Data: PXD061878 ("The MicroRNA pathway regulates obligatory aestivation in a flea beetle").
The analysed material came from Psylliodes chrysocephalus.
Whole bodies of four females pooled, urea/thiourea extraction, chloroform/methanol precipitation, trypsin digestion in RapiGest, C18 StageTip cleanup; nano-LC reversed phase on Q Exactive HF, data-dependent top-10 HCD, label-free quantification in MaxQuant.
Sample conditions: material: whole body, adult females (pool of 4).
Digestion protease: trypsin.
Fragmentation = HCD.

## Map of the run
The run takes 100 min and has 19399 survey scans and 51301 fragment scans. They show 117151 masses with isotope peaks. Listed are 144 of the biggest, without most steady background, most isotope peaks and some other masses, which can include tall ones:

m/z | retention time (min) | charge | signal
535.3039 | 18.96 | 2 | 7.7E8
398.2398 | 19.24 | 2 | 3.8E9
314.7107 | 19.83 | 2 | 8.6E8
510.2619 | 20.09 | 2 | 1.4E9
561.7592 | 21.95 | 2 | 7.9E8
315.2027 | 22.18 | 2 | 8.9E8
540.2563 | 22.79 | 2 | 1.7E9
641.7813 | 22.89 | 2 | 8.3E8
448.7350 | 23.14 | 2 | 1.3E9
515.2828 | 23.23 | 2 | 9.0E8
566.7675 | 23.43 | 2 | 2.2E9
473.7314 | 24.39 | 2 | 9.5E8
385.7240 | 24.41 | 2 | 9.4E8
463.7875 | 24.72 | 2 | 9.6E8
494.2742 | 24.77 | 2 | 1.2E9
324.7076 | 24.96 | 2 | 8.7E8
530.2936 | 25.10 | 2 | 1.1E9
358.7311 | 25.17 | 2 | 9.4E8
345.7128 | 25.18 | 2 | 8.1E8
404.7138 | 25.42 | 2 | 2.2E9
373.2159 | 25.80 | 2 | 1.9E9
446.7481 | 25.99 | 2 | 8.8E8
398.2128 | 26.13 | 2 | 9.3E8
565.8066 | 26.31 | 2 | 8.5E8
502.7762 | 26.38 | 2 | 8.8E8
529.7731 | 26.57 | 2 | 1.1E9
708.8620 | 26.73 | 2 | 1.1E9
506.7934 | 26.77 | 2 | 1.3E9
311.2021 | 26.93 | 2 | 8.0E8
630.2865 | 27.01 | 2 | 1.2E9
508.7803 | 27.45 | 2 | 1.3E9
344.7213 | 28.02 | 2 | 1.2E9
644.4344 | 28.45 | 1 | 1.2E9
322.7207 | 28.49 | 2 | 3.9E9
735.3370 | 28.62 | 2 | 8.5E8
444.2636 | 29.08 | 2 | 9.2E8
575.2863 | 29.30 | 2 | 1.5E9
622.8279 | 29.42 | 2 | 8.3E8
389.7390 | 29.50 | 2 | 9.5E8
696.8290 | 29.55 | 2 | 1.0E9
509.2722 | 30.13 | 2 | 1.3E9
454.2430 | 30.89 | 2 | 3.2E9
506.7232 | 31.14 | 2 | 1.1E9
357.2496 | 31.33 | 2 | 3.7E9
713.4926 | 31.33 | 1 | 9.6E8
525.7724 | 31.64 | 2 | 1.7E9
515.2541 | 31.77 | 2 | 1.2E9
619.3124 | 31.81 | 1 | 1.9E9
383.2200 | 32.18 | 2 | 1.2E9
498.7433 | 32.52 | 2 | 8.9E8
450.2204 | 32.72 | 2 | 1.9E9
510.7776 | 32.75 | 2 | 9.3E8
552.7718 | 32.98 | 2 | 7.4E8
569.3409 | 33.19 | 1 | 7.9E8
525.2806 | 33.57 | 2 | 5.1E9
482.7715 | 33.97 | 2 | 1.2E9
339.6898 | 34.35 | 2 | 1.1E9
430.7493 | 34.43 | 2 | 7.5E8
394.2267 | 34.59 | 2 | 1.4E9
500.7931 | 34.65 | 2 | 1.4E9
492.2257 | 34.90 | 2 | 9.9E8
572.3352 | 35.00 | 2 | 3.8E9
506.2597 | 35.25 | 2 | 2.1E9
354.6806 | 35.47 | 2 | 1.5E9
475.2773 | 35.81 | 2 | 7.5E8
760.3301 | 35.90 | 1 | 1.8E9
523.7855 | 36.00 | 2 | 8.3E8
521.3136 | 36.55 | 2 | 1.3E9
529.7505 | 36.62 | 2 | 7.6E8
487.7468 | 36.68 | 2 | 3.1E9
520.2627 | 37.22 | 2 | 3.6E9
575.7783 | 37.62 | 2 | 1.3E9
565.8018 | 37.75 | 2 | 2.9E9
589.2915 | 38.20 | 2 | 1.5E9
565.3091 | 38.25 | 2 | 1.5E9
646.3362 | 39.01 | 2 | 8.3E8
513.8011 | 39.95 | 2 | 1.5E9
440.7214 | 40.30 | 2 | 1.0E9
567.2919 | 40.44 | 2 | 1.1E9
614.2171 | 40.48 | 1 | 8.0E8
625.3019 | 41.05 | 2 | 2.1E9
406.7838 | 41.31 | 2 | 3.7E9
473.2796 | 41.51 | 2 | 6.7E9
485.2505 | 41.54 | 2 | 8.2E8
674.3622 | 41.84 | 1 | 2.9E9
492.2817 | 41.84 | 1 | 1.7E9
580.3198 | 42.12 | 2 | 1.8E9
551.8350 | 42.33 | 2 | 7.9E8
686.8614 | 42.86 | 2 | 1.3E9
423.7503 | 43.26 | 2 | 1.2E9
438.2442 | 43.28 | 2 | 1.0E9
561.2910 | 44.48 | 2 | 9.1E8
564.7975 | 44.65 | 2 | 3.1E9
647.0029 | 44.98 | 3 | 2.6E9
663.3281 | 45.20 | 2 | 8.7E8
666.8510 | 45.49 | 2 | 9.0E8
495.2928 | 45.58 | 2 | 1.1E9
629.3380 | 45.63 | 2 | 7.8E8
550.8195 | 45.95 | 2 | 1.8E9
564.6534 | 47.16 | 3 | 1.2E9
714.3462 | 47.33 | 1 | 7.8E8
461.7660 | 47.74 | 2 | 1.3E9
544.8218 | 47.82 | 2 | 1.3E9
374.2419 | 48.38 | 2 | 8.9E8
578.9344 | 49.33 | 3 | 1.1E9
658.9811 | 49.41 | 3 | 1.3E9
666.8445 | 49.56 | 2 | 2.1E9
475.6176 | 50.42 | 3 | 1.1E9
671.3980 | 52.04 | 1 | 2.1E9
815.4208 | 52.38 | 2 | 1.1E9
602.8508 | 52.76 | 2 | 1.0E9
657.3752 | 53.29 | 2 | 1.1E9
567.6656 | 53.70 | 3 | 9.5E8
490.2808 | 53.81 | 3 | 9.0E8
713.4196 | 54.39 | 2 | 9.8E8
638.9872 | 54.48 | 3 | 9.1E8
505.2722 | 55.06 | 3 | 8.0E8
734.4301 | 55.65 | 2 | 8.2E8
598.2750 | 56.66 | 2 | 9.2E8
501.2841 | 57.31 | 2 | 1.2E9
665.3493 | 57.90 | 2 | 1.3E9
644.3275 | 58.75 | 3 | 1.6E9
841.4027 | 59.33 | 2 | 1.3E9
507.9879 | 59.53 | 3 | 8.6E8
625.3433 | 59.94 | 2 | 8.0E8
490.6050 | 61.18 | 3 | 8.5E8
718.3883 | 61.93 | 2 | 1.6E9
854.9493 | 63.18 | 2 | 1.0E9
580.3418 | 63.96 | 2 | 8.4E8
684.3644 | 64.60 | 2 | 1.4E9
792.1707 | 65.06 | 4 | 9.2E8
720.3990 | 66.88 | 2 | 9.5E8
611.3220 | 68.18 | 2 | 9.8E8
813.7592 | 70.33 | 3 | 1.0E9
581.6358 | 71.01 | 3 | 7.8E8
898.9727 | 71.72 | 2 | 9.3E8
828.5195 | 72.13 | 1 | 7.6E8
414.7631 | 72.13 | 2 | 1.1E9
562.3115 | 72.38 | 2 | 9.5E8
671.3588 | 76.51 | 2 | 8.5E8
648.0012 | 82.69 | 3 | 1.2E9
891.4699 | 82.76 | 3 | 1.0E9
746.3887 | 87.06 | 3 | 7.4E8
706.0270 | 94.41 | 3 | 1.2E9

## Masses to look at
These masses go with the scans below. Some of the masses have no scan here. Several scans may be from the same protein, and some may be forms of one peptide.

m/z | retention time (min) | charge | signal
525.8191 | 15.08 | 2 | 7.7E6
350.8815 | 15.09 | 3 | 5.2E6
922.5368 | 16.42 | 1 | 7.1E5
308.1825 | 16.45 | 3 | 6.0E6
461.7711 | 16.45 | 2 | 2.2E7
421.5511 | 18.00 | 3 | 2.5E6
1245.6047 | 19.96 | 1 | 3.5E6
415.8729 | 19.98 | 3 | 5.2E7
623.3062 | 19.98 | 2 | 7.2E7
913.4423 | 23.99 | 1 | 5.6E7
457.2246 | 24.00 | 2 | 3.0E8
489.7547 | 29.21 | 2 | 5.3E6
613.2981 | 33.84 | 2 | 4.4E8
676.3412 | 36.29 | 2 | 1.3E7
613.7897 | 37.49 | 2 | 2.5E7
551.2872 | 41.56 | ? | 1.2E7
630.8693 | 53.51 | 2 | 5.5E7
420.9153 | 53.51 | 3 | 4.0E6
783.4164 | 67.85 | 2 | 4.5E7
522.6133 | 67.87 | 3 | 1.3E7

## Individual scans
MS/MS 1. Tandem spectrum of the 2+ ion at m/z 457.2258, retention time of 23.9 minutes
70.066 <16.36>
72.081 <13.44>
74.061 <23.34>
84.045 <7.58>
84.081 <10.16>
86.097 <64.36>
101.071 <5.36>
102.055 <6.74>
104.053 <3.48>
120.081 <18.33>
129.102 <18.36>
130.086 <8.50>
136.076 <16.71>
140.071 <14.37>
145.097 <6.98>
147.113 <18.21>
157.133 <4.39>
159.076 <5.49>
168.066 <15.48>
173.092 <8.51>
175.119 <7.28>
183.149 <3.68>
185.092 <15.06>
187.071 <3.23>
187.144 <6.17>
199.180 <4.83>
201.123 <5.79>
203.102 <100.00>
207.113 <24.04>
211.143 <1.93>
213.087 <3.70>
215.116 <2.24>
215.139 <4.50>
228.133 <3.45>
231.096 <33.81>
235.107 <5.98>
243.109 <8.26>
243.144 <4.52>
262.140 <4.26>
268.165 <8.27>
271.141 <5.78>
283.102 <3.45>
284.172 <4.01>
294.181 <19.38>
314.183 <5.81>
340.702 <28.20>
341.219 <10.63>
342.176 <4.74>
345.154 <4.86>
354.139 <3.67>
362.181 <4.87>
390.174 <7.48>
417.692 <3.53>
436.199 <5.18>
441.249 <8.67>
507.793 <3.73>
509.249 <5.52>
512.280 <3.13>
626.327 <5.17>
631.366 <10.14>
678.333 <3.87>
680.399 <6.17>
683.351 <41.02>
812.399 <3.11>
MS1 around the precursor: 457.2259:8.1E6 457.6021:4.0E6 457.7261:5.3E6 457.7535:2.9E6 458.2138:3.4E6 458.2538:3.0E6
Fragment matches: a1 = 74.061, imm(E-H2O) = 84.045, imm(K-NH3) = 84.081, imm(E) = 102.055, imm(F) = 120.081, y1-H2O = 129.102, y1-NH3 = 130.086, y1 = 147.113, a2 = 203.102, b2-H2O = 213.087, b2 = 231.096, int. GGGA = 243.109, y2 = 294.181, y7++ = 342.176, y3 = 441.249, y4 = 512.280, y6 = 626.327, y7 = 683.351, y8 = 812.399
First choice: TEGGGAFFK
Probability correct: 99%

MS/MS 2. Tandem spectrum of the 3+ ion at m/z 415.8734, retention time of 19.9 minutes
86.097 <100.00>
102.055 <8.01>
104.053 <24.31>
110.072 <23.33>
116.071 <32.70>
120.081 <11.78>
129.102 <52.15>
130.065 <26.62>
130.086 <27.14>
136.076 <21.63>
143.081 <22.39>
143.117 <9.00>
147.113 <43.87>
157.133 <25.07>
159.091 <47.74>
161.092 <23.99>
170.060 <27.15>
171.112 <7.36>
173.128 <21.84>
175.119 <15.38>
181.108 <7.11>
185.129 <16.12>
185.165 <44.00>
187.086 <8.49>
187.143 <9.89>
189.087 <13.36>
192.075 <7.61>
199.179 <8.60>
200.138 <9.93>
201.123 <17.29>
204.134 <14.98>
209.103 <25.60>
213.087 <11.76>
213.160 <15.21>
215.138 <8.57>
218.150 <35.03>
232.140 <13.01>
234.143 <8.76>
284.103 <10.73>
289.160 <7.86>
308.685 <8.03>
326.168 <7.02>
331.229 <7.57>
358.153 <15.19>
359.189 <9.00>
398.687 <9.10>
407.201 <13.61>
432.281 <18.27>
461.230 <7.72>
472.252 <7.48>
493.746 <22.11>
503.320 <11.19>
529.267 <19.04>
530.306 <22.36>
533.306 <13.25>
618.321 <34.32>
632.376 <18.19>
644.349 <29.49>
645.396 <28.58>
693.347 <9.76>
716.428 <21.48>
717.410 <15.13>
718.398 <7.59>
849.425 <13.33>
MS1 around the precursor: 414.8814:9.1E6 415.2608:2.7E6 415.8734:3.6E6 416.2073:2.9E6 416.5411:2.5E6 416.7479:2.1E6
Fragment matches: imm(L/I) = 86.097, imm(H) = 110.072, y1-H2O = 129.102, y1-NH3 = 130.086, y1 = 147.113, imm(W) = 159.091, a2 = 161.092, b2 = 189.087, y2-H2O = 200.138, y2-NH3 = 201.123, y2 = 218.150, y3 = 331.229, y4 = 432.281, int. WATI = 472.252, y8++ = 493.746, y5 = 503.320, y9++ = 529.267, y7 = 849.425
First choice: STAHC[Carbamidomethyl]WATIAK
Probability correct: 99%

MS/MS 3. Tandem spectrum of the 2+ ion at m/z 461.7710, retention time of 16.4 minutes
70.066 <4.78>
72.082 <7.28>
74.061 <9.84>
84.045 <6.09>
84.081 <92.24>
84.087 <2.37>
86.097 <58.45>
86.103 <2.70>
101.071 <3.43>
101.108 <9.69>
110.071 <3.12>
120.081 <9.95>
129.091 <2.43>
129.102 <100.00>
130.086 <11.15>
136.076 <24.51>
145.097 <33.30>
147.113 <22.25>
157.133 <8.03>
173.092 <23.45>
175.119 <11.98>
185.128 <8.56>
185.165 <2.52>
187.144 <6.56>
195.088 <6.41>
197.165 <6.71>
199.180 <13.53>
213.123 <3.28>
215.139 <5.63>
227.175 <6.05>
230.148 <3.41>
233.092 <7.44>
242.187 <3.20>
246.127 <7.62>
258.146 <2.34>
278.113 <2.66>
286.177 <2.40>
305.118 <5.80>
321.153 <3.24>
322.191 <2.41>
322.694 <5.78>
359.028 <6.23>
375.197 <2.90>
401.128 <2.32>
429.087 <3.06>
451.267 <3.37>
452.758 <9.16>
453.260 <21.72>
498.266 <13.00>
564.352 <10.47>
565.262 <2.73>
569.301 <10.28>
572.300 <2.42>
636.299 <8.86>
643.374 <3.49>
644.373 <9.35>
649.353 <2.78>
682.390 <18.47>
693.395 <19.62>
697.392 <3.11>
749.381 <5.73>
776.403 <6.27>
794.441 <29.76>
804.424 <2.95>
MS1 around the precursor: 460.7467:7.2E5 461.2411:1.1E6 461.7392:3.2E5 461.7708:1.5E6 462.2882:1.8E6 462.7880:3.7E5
Fragment matches: imm(T) = 74.061, imm(E-H2O) = 84.045, imm(K-NH3) = 84.081, imm(L/I) = 86.097, a1 = 101.108, imm(Y) = 136.076, y1 = 175.119, b2-NH3 = 213.123, b2 = 230.148, y2-NH3 = 321.153, y3 = 451.267, p-NH3++ = 453.260, y4 = 564.352, y5 = 693.395, y6 = 794.441
First choice: KTEIIYR
Probability correct: 99%

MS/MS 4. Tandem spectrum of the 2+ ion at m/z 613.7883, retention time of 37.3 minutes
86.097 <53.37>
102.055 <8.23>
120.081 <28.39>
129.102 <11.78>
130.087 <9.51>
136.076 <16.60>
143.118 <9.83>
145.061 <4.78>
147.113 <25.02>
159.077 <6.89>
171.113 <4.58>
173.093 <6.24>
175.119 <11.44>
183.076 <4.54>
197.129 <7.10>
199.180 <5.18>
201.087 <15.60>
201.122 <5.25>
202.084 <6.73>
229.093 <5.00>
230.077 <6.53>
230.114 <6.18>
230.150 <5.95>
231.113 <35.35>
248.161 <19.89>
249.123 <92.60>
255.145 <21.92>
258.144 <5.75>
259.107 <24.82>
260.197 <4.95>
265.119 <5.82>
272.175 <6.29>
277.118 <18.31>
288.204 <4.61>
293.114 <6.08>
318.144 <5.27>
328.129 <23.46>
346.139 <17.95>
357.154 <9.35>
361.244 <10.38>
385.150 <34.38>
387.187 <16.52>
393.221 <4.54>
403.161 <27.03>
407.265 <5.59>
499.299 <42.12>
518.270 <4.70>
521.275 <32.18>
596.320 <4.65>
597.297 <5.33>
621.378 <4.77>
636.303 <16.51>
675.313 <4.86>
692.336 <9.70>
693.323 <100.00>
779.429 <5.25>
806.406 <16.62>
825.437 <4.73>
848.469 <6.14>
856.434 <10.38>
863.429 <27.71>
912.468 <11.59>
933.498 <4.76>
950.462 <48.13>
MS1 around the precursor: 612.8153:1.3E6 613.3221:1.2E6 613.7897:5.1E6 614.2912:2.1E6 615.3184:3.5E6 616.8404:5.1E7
Fragment matches: imm(L/I) = 86.097, a1 = 102.055, imm(F) = 120.081, y1-H2O = 129.102, y1-NH3 = 130.087, int. GL-CO = 143.118, int. SG = 145.061, y1 = 147.113, int. GL = 171.113, y2-H2O = 230.150, y2 = 248.161, a2 = 249.123, int. SGL = 258.144, b2-H2O = 259.107, b2 = 277.118, b3-H2O = 346.139, y3 = 361.244, b4-H2O = 403.161, y4 = 521.275, y5 = 636.303, y6-H2O = 675.313, y6 = 693.323, y7 = 806.406, y8 = 863.429, y9 = 950.462
First choice: EFSGLGN[Deamidated]C[Carbamidomethyl]LTK
Probability correct: 99%

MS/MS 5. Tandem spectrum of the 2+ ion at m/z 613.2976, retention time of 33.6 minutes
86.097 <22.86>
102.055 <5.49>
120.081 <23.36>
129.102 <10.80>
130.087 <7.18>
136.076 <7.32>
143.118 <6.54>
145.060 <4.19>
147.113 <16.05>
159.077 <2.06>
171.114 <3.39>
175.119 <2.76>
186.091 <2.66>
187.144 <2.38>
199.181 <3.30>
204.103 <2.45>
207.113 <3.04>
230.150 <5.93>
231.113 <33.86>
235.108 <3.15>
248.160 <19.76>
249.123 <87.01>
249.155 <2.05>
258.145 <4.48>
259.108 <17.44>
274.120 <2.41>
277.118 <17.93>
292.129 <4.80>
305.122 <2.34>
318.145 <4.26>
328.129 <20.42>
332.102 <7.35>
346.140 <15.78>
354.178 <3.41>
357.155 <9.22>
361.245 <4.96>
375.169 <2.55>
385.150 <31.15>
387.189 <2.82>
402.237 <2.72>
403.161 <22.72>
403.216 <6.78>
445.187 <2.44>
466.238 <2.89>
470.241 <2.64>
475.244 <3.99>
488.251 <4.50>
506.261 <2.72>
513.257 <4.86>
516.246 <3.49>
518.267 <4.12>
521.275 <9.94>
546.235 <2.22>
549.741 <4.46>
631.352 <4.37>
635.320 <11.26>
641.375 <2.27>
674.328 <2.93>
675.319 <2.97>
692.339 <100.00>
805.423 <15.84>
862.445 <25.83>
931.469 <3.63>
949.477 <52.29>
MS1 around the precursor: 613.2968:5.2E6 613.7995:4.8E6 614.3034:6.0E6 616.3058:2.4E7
Relative to scan 4, this peptide measures about 0.98 Da lighter. Shared peaks include scan 4's b2, y1, y2, y3 and y4. Shifted by that mass: scan 4's y5 to 635.320, y6 to 692.339, y7 to 805.423, y8 to 862.445, y9 to 949.477.
Fragment matches: imm(L/I) = 86.097, a1 = 102.055, imm(F) = 120.081, y1-H2O = 129.102, y1-NH3 = 130.087, int. GL-CO = 143.118, int. SG = 145.060, y1 = 147.113, int. GL = 171.114, int. FS-CO = 207.113, y2-H2O = 230.150, int. FS = 235.108, y2 = 248.160, a2 = 249.123, int. SGL = 258.145, b2-H2O = 259.108, int. C[Carbamidomethyl]L = 274.120, b2 = 277.118, int. FSG = 292.129, int. GNC[Carbamidomethyl] = 332.102, b3-H2O = 346.140, y3 = 361.245, int. C[Carbamidomethyl]LT = 375.169, b4-H2O = 403.161, y7++ = 403.216, int. LGNC[Carbamidomethyl] = 445.187, y9-H2O++ = 466.238, y9++ = 475.244, b5-H2O = 516.246, y4 = 521.275, y5 = 635.320, y6-H2O = 674.328, y6-NH3 = 675.319, y6 = 692.339, y7 = 805.423, y8 = 862.445, y9-H2O = 931.469, y9 = 949.477
First choice: EFSGLGNC[Carbamidomethyl]LTK
Probability correct: 99%

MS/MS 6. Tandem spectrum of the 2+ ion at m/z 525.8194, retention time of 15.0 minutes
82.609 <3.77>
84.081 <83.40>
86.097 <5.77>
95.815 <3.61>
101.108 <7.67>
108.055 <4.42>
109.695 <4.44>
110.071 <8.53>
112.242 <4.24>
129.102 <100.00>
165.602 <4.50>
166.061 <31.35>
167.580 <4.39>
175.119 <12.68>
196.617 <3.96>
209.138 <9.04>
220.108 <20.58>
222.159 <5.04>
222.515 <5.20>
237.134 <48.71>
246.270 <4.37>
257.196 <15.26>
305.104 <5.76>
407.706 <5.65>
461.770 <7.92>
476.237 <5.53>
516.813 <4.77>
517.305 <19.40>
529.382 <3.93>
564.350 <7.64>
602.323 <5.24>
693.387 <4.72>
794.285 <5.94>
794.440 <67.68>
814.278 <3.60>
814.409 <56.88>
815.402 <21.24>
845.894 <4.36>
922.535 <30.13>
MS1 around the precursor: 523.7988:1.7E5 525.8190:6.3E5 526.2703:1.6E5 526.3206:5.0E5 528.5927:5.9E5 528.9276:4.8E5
Relative to scan 3, the neutral mass is about 128.10 Da heavier. The peaks in common include scan 3's y1, y4, y5 and y6.
Fragment matches: imm(K-NH3) = 84.081, imm(L/I) = 86.097, a1 = 101.108, y1 = 175.119, b2 = 257.196, y7++ = 461.770, p-H2O++ = 516.813, p-NH3++ = 517.305, y4 = 564.350, y5 = 693.387, y6 = 794.440, y7 = 922.535
First choice: KKTEIIYR
Probability correct: 99%

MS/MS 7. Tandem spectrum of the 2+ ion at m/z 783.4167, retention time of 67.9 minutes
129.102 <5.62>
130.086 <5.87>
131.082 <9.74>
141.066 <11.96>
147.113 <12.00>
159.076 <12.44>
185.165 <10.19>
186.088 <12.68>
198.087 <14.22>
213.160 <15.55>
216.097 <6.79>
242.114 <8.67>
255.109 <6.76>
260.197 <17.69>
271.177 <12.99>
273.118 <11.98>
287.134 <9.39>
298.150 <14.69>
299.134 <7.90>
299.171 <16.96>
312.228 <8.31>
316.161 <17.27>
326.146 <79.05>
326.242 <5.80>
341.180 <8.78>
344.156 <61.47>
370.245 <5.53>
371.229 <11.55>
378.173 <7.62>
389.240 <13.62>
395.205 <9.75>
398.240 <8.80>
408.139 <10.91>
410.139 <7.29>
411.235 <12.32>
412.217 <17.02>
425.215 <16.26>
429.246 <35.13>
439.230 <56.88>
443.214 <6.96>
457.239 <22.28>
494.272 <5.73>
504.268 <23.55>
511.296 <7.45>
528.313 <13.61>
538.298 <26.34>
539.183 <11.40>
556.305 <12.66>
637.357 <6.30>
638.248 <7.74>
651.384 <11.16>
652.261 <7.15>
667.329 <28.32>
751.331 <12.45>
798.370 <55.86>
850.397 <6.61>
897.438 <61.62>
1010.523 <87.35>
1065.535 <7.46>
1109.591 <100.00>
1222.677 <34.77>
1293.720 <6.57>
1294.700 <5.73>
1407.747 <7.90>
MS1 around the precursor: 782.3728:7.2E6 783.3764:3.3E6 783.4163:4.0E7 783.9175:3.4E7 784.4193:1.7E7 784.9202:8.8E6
Fragment matches: y1-H2O = 129.102, y1-NH3 = 130.086, a2 = 131.082, b2-H2O = 141.066, y1 = 147.113, b2 = 159.076, int. IV-CO = 185.165, int. GGA = 186.088, b3-H2O = 198.087, int. IV = 213.160, b3 = 216.097, b4-H2O = 255.109, y2 = 260.197, b4 = 273.118, int. TGGA = 287.134, int. GGAI = 299.171, int. VLV = 312.228, a5 = 316.161, b5-H2O = 326.146, int. IVL = 326.242, b5 = 344.156, y3-H2O = 371.229, y3 = 389.240, int. YDE = 408.139, int. MYD = 410.139, a6 = 429.246, b6-H2O = 439.230, b6 = 457.239, y4 = 504.268, a7 = 528.313, b7-H2O = 538.298, int. MYDE = 539.183, b7 = 556.305, b8-H2O = 651.384, y5 = 667.329, y6 = 798.370, y7 = 897.438, y8 = 1010.523, y9 = 1109.591, y10 = 1222.677, y11 = 1293.720, y13 = 1407.747
First choice: GTGGAIVLVMYDEIK
Probability correct: 99%

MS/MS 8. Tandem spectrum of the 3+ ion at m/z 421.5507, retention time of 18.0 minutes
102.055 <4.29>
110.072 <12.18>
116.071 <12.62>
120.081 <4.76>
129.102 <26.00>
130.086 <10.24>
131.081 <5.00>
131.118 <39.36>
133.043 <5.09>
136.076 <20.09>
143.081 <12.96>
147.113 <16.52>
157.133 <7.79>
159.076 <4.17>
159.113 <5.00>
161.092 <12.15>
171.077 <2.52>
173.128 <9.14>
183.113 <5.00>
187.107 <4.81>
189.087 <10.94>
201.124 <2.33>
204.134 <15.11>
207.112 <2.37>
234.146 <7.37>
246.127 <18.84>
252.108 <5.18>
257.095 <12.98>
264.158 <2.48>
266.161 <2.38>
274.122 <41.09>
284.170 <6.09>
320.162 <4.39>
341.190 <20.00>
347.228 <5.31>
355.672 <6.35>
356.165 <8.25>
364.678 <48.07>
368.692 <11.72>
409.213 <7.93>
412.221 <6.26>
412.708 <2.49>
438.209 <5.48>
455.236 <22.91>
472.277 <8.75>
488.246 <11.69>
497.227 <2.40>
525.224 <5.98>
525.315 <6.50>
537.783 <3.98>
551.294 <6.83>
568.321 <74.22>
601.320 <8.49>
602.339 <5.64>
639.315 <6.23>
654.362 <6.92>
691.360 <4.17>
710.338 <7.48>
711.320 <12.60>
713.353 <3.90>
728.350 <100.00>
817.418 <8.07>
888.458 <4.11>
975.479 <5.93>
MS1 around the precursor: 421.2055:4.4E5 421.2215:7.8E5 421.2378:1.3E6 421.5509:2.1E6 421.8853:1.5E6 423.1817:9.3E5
Fragment matches: imm(E) = 102.055, imm(H) = 110.072, y1-H2O = 129.102, y1-NH3 = 130.086, imm(Y) = 136.076, y1 = 147.113, a2 = 161.092, b2-H2O = 171.077, b2 = 189.087, y2-H2O = 266.161, y2 = 284.170, y6++ = 409.213, y8++ = 488.246, y4 = 525.315, y9++ = 537.783, y5 = 654.362, y6 = 817.418, y7 = 888.458, y8 = 975.479
First choice: STVSAYELQHK
Probability correct: 99%

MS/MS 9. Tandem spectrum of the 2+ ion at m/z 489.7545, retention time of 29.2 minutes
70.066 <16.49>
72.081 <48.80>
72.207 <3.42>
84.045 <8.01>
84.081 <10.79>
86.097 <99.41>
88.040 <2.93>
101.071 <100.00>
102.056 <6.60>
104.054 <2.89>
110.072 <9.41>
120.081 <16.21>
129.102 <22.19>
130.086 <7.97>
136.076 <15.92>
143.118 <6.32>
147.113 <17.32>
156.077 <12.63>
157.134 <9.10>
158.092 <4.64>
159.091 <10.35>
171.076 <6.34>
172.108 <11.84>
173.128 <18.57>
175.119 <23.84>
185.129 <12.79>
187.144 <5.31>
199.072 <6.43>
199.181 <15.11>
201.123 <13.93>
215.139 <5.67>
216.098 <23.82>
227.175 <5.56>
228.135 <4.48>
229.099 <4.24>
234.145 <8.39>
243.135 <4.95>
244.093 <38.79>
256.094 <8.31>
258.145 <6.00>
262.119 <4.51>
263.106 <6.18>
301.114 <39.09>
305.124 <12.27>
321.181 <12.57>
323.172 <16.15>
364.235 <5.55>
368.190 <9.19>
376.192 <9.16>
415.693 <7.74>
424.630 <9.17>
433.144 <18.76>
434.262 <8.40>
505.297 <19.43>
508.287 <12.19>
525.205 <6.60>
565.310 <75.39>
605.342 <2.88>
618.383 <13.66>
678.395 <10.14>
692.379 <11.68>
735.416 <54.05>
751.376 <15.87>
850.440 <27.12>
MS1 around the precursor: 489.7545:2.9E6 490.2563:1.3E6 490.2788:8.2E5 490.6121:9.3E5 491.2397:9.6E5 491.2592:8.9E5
Fragment matches: imm(L/I) = 86.097, imm(D) = 88.040, a1 = 101.071, imm(Y) = 136.076, y1-NH3 = 158.092, y1 = 175.119, a2 = 216.098, int. GLG = 228.135, b2 = 244.093, b3 = 301.114, y4 = 508.287, y5 = 565.310, y6 = 678.395, y7 = 735.416, y8 = 850.440
First choice: [Carbamidomethyl]-ADGLGGLYR
Probability correct: 85%

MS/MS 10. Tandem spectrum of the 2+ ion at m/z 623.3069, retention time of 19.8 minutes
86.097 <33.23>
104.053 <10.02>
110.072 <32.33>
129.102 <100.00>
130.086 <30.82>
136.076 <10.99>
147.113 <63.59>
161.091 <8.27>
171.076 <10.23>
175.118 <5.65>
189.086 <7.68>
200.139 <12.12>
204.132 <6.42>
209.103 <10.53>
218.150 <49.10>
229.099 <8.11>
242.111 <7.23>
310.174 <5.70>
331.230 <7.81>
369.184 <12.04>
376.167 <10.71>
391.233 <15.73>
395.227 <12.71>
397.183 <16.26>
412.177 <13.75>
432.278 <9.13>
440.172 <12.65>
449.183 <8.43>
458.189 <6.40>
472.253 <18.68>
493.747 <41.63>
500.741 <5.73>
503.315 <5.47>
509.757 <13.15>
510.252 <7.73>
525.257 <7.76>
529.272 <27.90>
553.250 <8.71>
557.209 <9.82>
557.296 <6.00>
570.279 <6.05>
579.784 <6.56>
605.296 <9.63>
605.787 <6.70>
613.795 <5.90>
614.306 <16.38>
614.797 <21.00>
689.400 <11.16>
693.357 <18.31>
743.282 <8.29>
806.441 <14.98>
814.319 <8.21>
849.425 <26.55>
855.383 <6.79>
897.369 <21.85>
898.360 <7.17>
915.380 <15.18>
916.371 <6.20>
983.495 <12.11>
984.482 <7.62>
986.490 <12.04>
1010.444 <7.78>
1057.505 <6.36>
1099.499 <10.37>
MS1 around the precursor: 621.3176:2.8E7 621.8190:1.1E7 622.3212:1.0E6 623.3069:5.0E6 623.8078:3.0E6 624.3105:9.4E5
The same neutral mass as scan 2, at another charge and at about the same time. The peaks in common include that scan's y1, y2, y3, y4, y5, y7, y8++ and y9++.
Fragment matches: imm(L/I) = 86.097, imm(H) = 110.072, y1-H2O = 129.102, y1-NH3 = 130.086, y1 = 147.113, a2 = 161.091, b2-H2O = 171.076, b2 = 189.086, y2-H2O = 200.139, int. AH = 209.103, y2 = 218.150, b3-H2O = 242.111, y3 = 331.230, a4 = 369.184, b4 = 397.183, y4 = 432.278, b8-H2O++ = 449.183, b8++ = 458.189, int. WATI = 472.253, y8++ = 493.747, y5 = 503.315, y9++ = 529.272, b5 = 557.209, y10++ = 579.784, p-H2O++ = 614.306, p-NH3++ = 614.797, y6 = 689.400, b6 = 743.282, b7 = 814.319, y7 = 849.425, b8-H2O = 897.369, b8 = 915.380, y8 = 986.490, b9-H2O = 1010.444, y9 = 1057.505, b10 = 1099.499
First choice: STAHC[Carbamidomethyl]WATIAK
Probability correct: 99%

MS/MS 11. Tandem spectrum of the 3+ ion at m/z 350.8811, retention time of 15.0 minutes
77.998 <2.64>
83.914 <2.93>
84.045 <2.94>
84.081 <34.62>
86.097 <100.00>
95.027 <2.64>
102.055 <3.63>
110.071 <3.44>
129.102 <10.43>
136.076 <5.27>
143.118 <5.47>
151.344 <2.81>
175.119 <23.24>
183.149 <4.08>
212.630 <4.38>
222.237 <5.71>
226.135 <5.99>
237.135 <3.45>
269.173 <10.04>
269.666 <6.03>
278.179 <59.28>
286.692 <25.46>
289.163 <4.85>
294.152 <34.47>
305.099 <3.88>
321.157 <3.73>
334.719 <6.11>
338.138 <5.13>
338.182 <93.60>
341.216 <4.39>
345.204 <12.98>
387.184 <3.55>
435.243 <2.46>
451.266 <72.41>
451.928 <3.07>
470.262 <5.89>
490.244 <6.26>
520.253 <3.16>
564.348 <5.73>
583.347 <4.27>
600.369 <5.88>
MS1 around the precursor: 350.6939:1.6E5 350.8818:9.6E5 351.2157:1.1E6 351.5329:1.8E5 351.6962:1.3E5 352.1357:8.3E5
Compared with scan 3, the neutral mass is about 128.09 Da heavier. Shared peaks include that scan's y1, y3 and y4.
Fragment matches: imm(E-H2O) = 84.045, imm(K-NH3) = 84.081, imm(L/I) = 86.097, imm(E) = 102.055, b2++ = 129.102, imm(Y) = 136.076, y1 = 175.119, y3++ = 226.135, y2-NH3 = 321.157, y2 = 338.182, b3-NH3 = 341.216, p-NH3+++ = 345.204, y3 = 451.266, b4-NH3 = 470.262, y4 = 564.348, b5-NH3 = 583.347, b5 = 600.369
First choice: KKTEIIYR
Probability correct: 98%

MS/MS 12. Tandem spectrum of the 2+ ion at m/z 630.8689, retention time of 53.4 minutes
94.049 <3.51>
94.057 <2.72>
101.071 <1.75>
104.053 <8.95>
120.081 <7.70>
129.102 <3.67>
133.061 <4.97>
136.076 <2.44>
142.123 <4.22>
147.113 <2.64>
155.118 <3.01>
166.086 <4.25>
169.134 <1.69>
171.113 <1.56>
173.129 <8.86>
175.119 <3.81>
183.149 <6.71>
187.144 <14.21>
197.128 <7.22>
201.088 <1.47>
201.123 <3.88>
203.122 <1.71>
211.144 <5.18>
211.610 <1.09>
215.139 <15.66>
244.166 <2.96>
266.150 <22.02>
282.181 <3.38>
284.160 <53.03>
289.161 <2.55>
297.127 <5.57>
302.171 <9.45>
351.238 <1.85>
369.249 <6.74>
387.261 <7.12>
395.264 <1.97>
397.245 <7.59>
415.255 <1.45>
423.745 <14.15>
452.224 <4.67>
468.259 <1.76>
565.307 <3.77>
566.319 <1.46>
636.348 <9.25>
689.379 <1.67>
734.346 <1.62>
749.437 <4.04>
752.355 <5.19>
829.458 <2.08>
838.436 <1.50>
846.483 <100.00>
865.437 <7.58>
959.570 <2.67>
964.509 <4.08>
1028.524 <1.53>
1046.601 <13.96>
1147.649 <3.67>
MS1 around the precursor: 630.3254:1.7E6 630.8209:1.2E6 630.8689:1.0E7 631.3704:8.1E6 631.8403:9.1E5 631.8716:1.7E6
Fragment matches: imm(Y) = 136.076, int. SI-CO = 173.129, y1 = 175.119, int. IP-CO = 183.149, a2 = 187.144, b2-H2O = 197.128, int. SI = 201.123, int. IP = 211.144, b2 = 215.139, int. PIA = 282.181, b3-H2O = 284.160, y3 = 289.161, b3 = 302.171, a4 = 387.261, int. IPIA = 395.264, b4-H2O = 397.245, b4 = 415.255, y8++ = 423.745, y4 = 452.224, y5 = 565.307, y6 = 636.348, y7 = 749.437, y8-NH3 = 829.458, y8 = 846.483, y9 = 959.570, y10 = 1046.601, y11 = 1147.649
First choice: ITSIPIALYGGR
Probability correct: 99%

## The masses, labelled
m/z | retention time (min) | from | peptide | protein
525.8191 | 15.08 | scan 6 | KKTEIIYR | ADP/ATP translocase (A0A9P0G7R3)
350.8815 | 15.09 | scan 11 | KKTEIIYR | ADP/ATP translocase (A0A9P0G7R3)
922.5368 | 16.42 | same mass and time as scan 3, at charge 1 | KTEIIYR | ADP/ATP translocase (A0A9P0G7R3)
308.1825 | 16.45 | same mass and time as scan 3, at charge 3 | KTEIIYR | ADP/ATP translocase (A0A9P0G7R3)
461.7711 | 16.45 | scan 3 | KTEIIYR | ADP/ATP translocase (A0A9P0G7R3)
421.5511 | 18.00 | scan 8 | STVSAYELQHK | Isopropylmalate dehydrogenase-like domain-containing protein (A0A9P0CR28)
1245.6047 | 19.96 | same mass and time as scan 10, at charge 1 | STAHC[Carbamidomethyl]WATIAK | ADP/ATP translocase (A0A9P0G7R3)
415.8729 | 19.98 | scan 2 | STAHC[Carbamidomethyl]WATIAK | ADP/ATP translocase (A0A9P0G7R3)
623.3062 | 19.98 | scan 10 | STAHC[Carbamidomethyl]WATIAK | ADP/ATP translocase (A0A9P0G7R3)
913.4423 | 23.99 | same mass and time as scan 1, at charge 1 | TEGGGAFFK | ADP/ATP translocase (A0A9P0G7R3)
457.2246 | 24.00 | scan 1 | TEGGGAFFK | ADP/ATP translocase (A0A9P0G7R3)
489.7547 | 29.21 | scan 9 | [Carbamidomethyl]-ADGLGGLYR | ADP/ATP translocase (A0A9P0G7R3)
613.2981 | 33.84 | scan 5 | EFSGLGNC[Carbamidomethyl]LTK | ADP/ATP translocase (A0A9P0G7R3)
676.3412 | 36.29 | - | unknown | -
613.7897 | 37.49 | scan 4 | EFSGLGN[Deamidated]C[Carbamidomethyl]LTK | ADP/ATP translocase (A0A9P0G7R3)
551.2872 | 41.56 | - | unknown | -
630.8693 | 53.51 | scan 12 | ITSIPIALYGGR | Isopropylmalate dehydrogenase-like domain-containing protein (A0A9P0CR28)
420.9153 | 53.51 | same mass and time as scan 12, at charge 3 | ITSIPIALYGGR | Isopropylmalate dehydrogenase-like domain-containing protein (A0A9P0CR28)
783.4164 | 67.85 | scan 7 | GTGGAIVLVMYDEIK | ADP/ATP translocase (A0A9P0G7R3)
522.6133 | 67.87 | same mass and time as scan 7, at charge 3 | GTGGAIVLVMYDEIK | ADP/ATP translocase (A0A9P0G7R3)

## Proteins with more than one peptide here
- Scans 1, 2, 3, 4, 5, 6, 7, 9, 10 and 11: 7 peptides of ADP/ATP translocase (PSYICH_LOCUS1589, A0A9P0G7R3). These scans cover residues 154-164, 168-176, 246-273 and 282-296 of its 300 residues.
- Scans 8 and 12: 2 peptides of Isopropylmalate dehydrogenase-like domain-containing protein (PSYICH_LOCUS4458, A0A9P0CR28). These scans cover residues 22-32 and 39-50 of its 386 residues.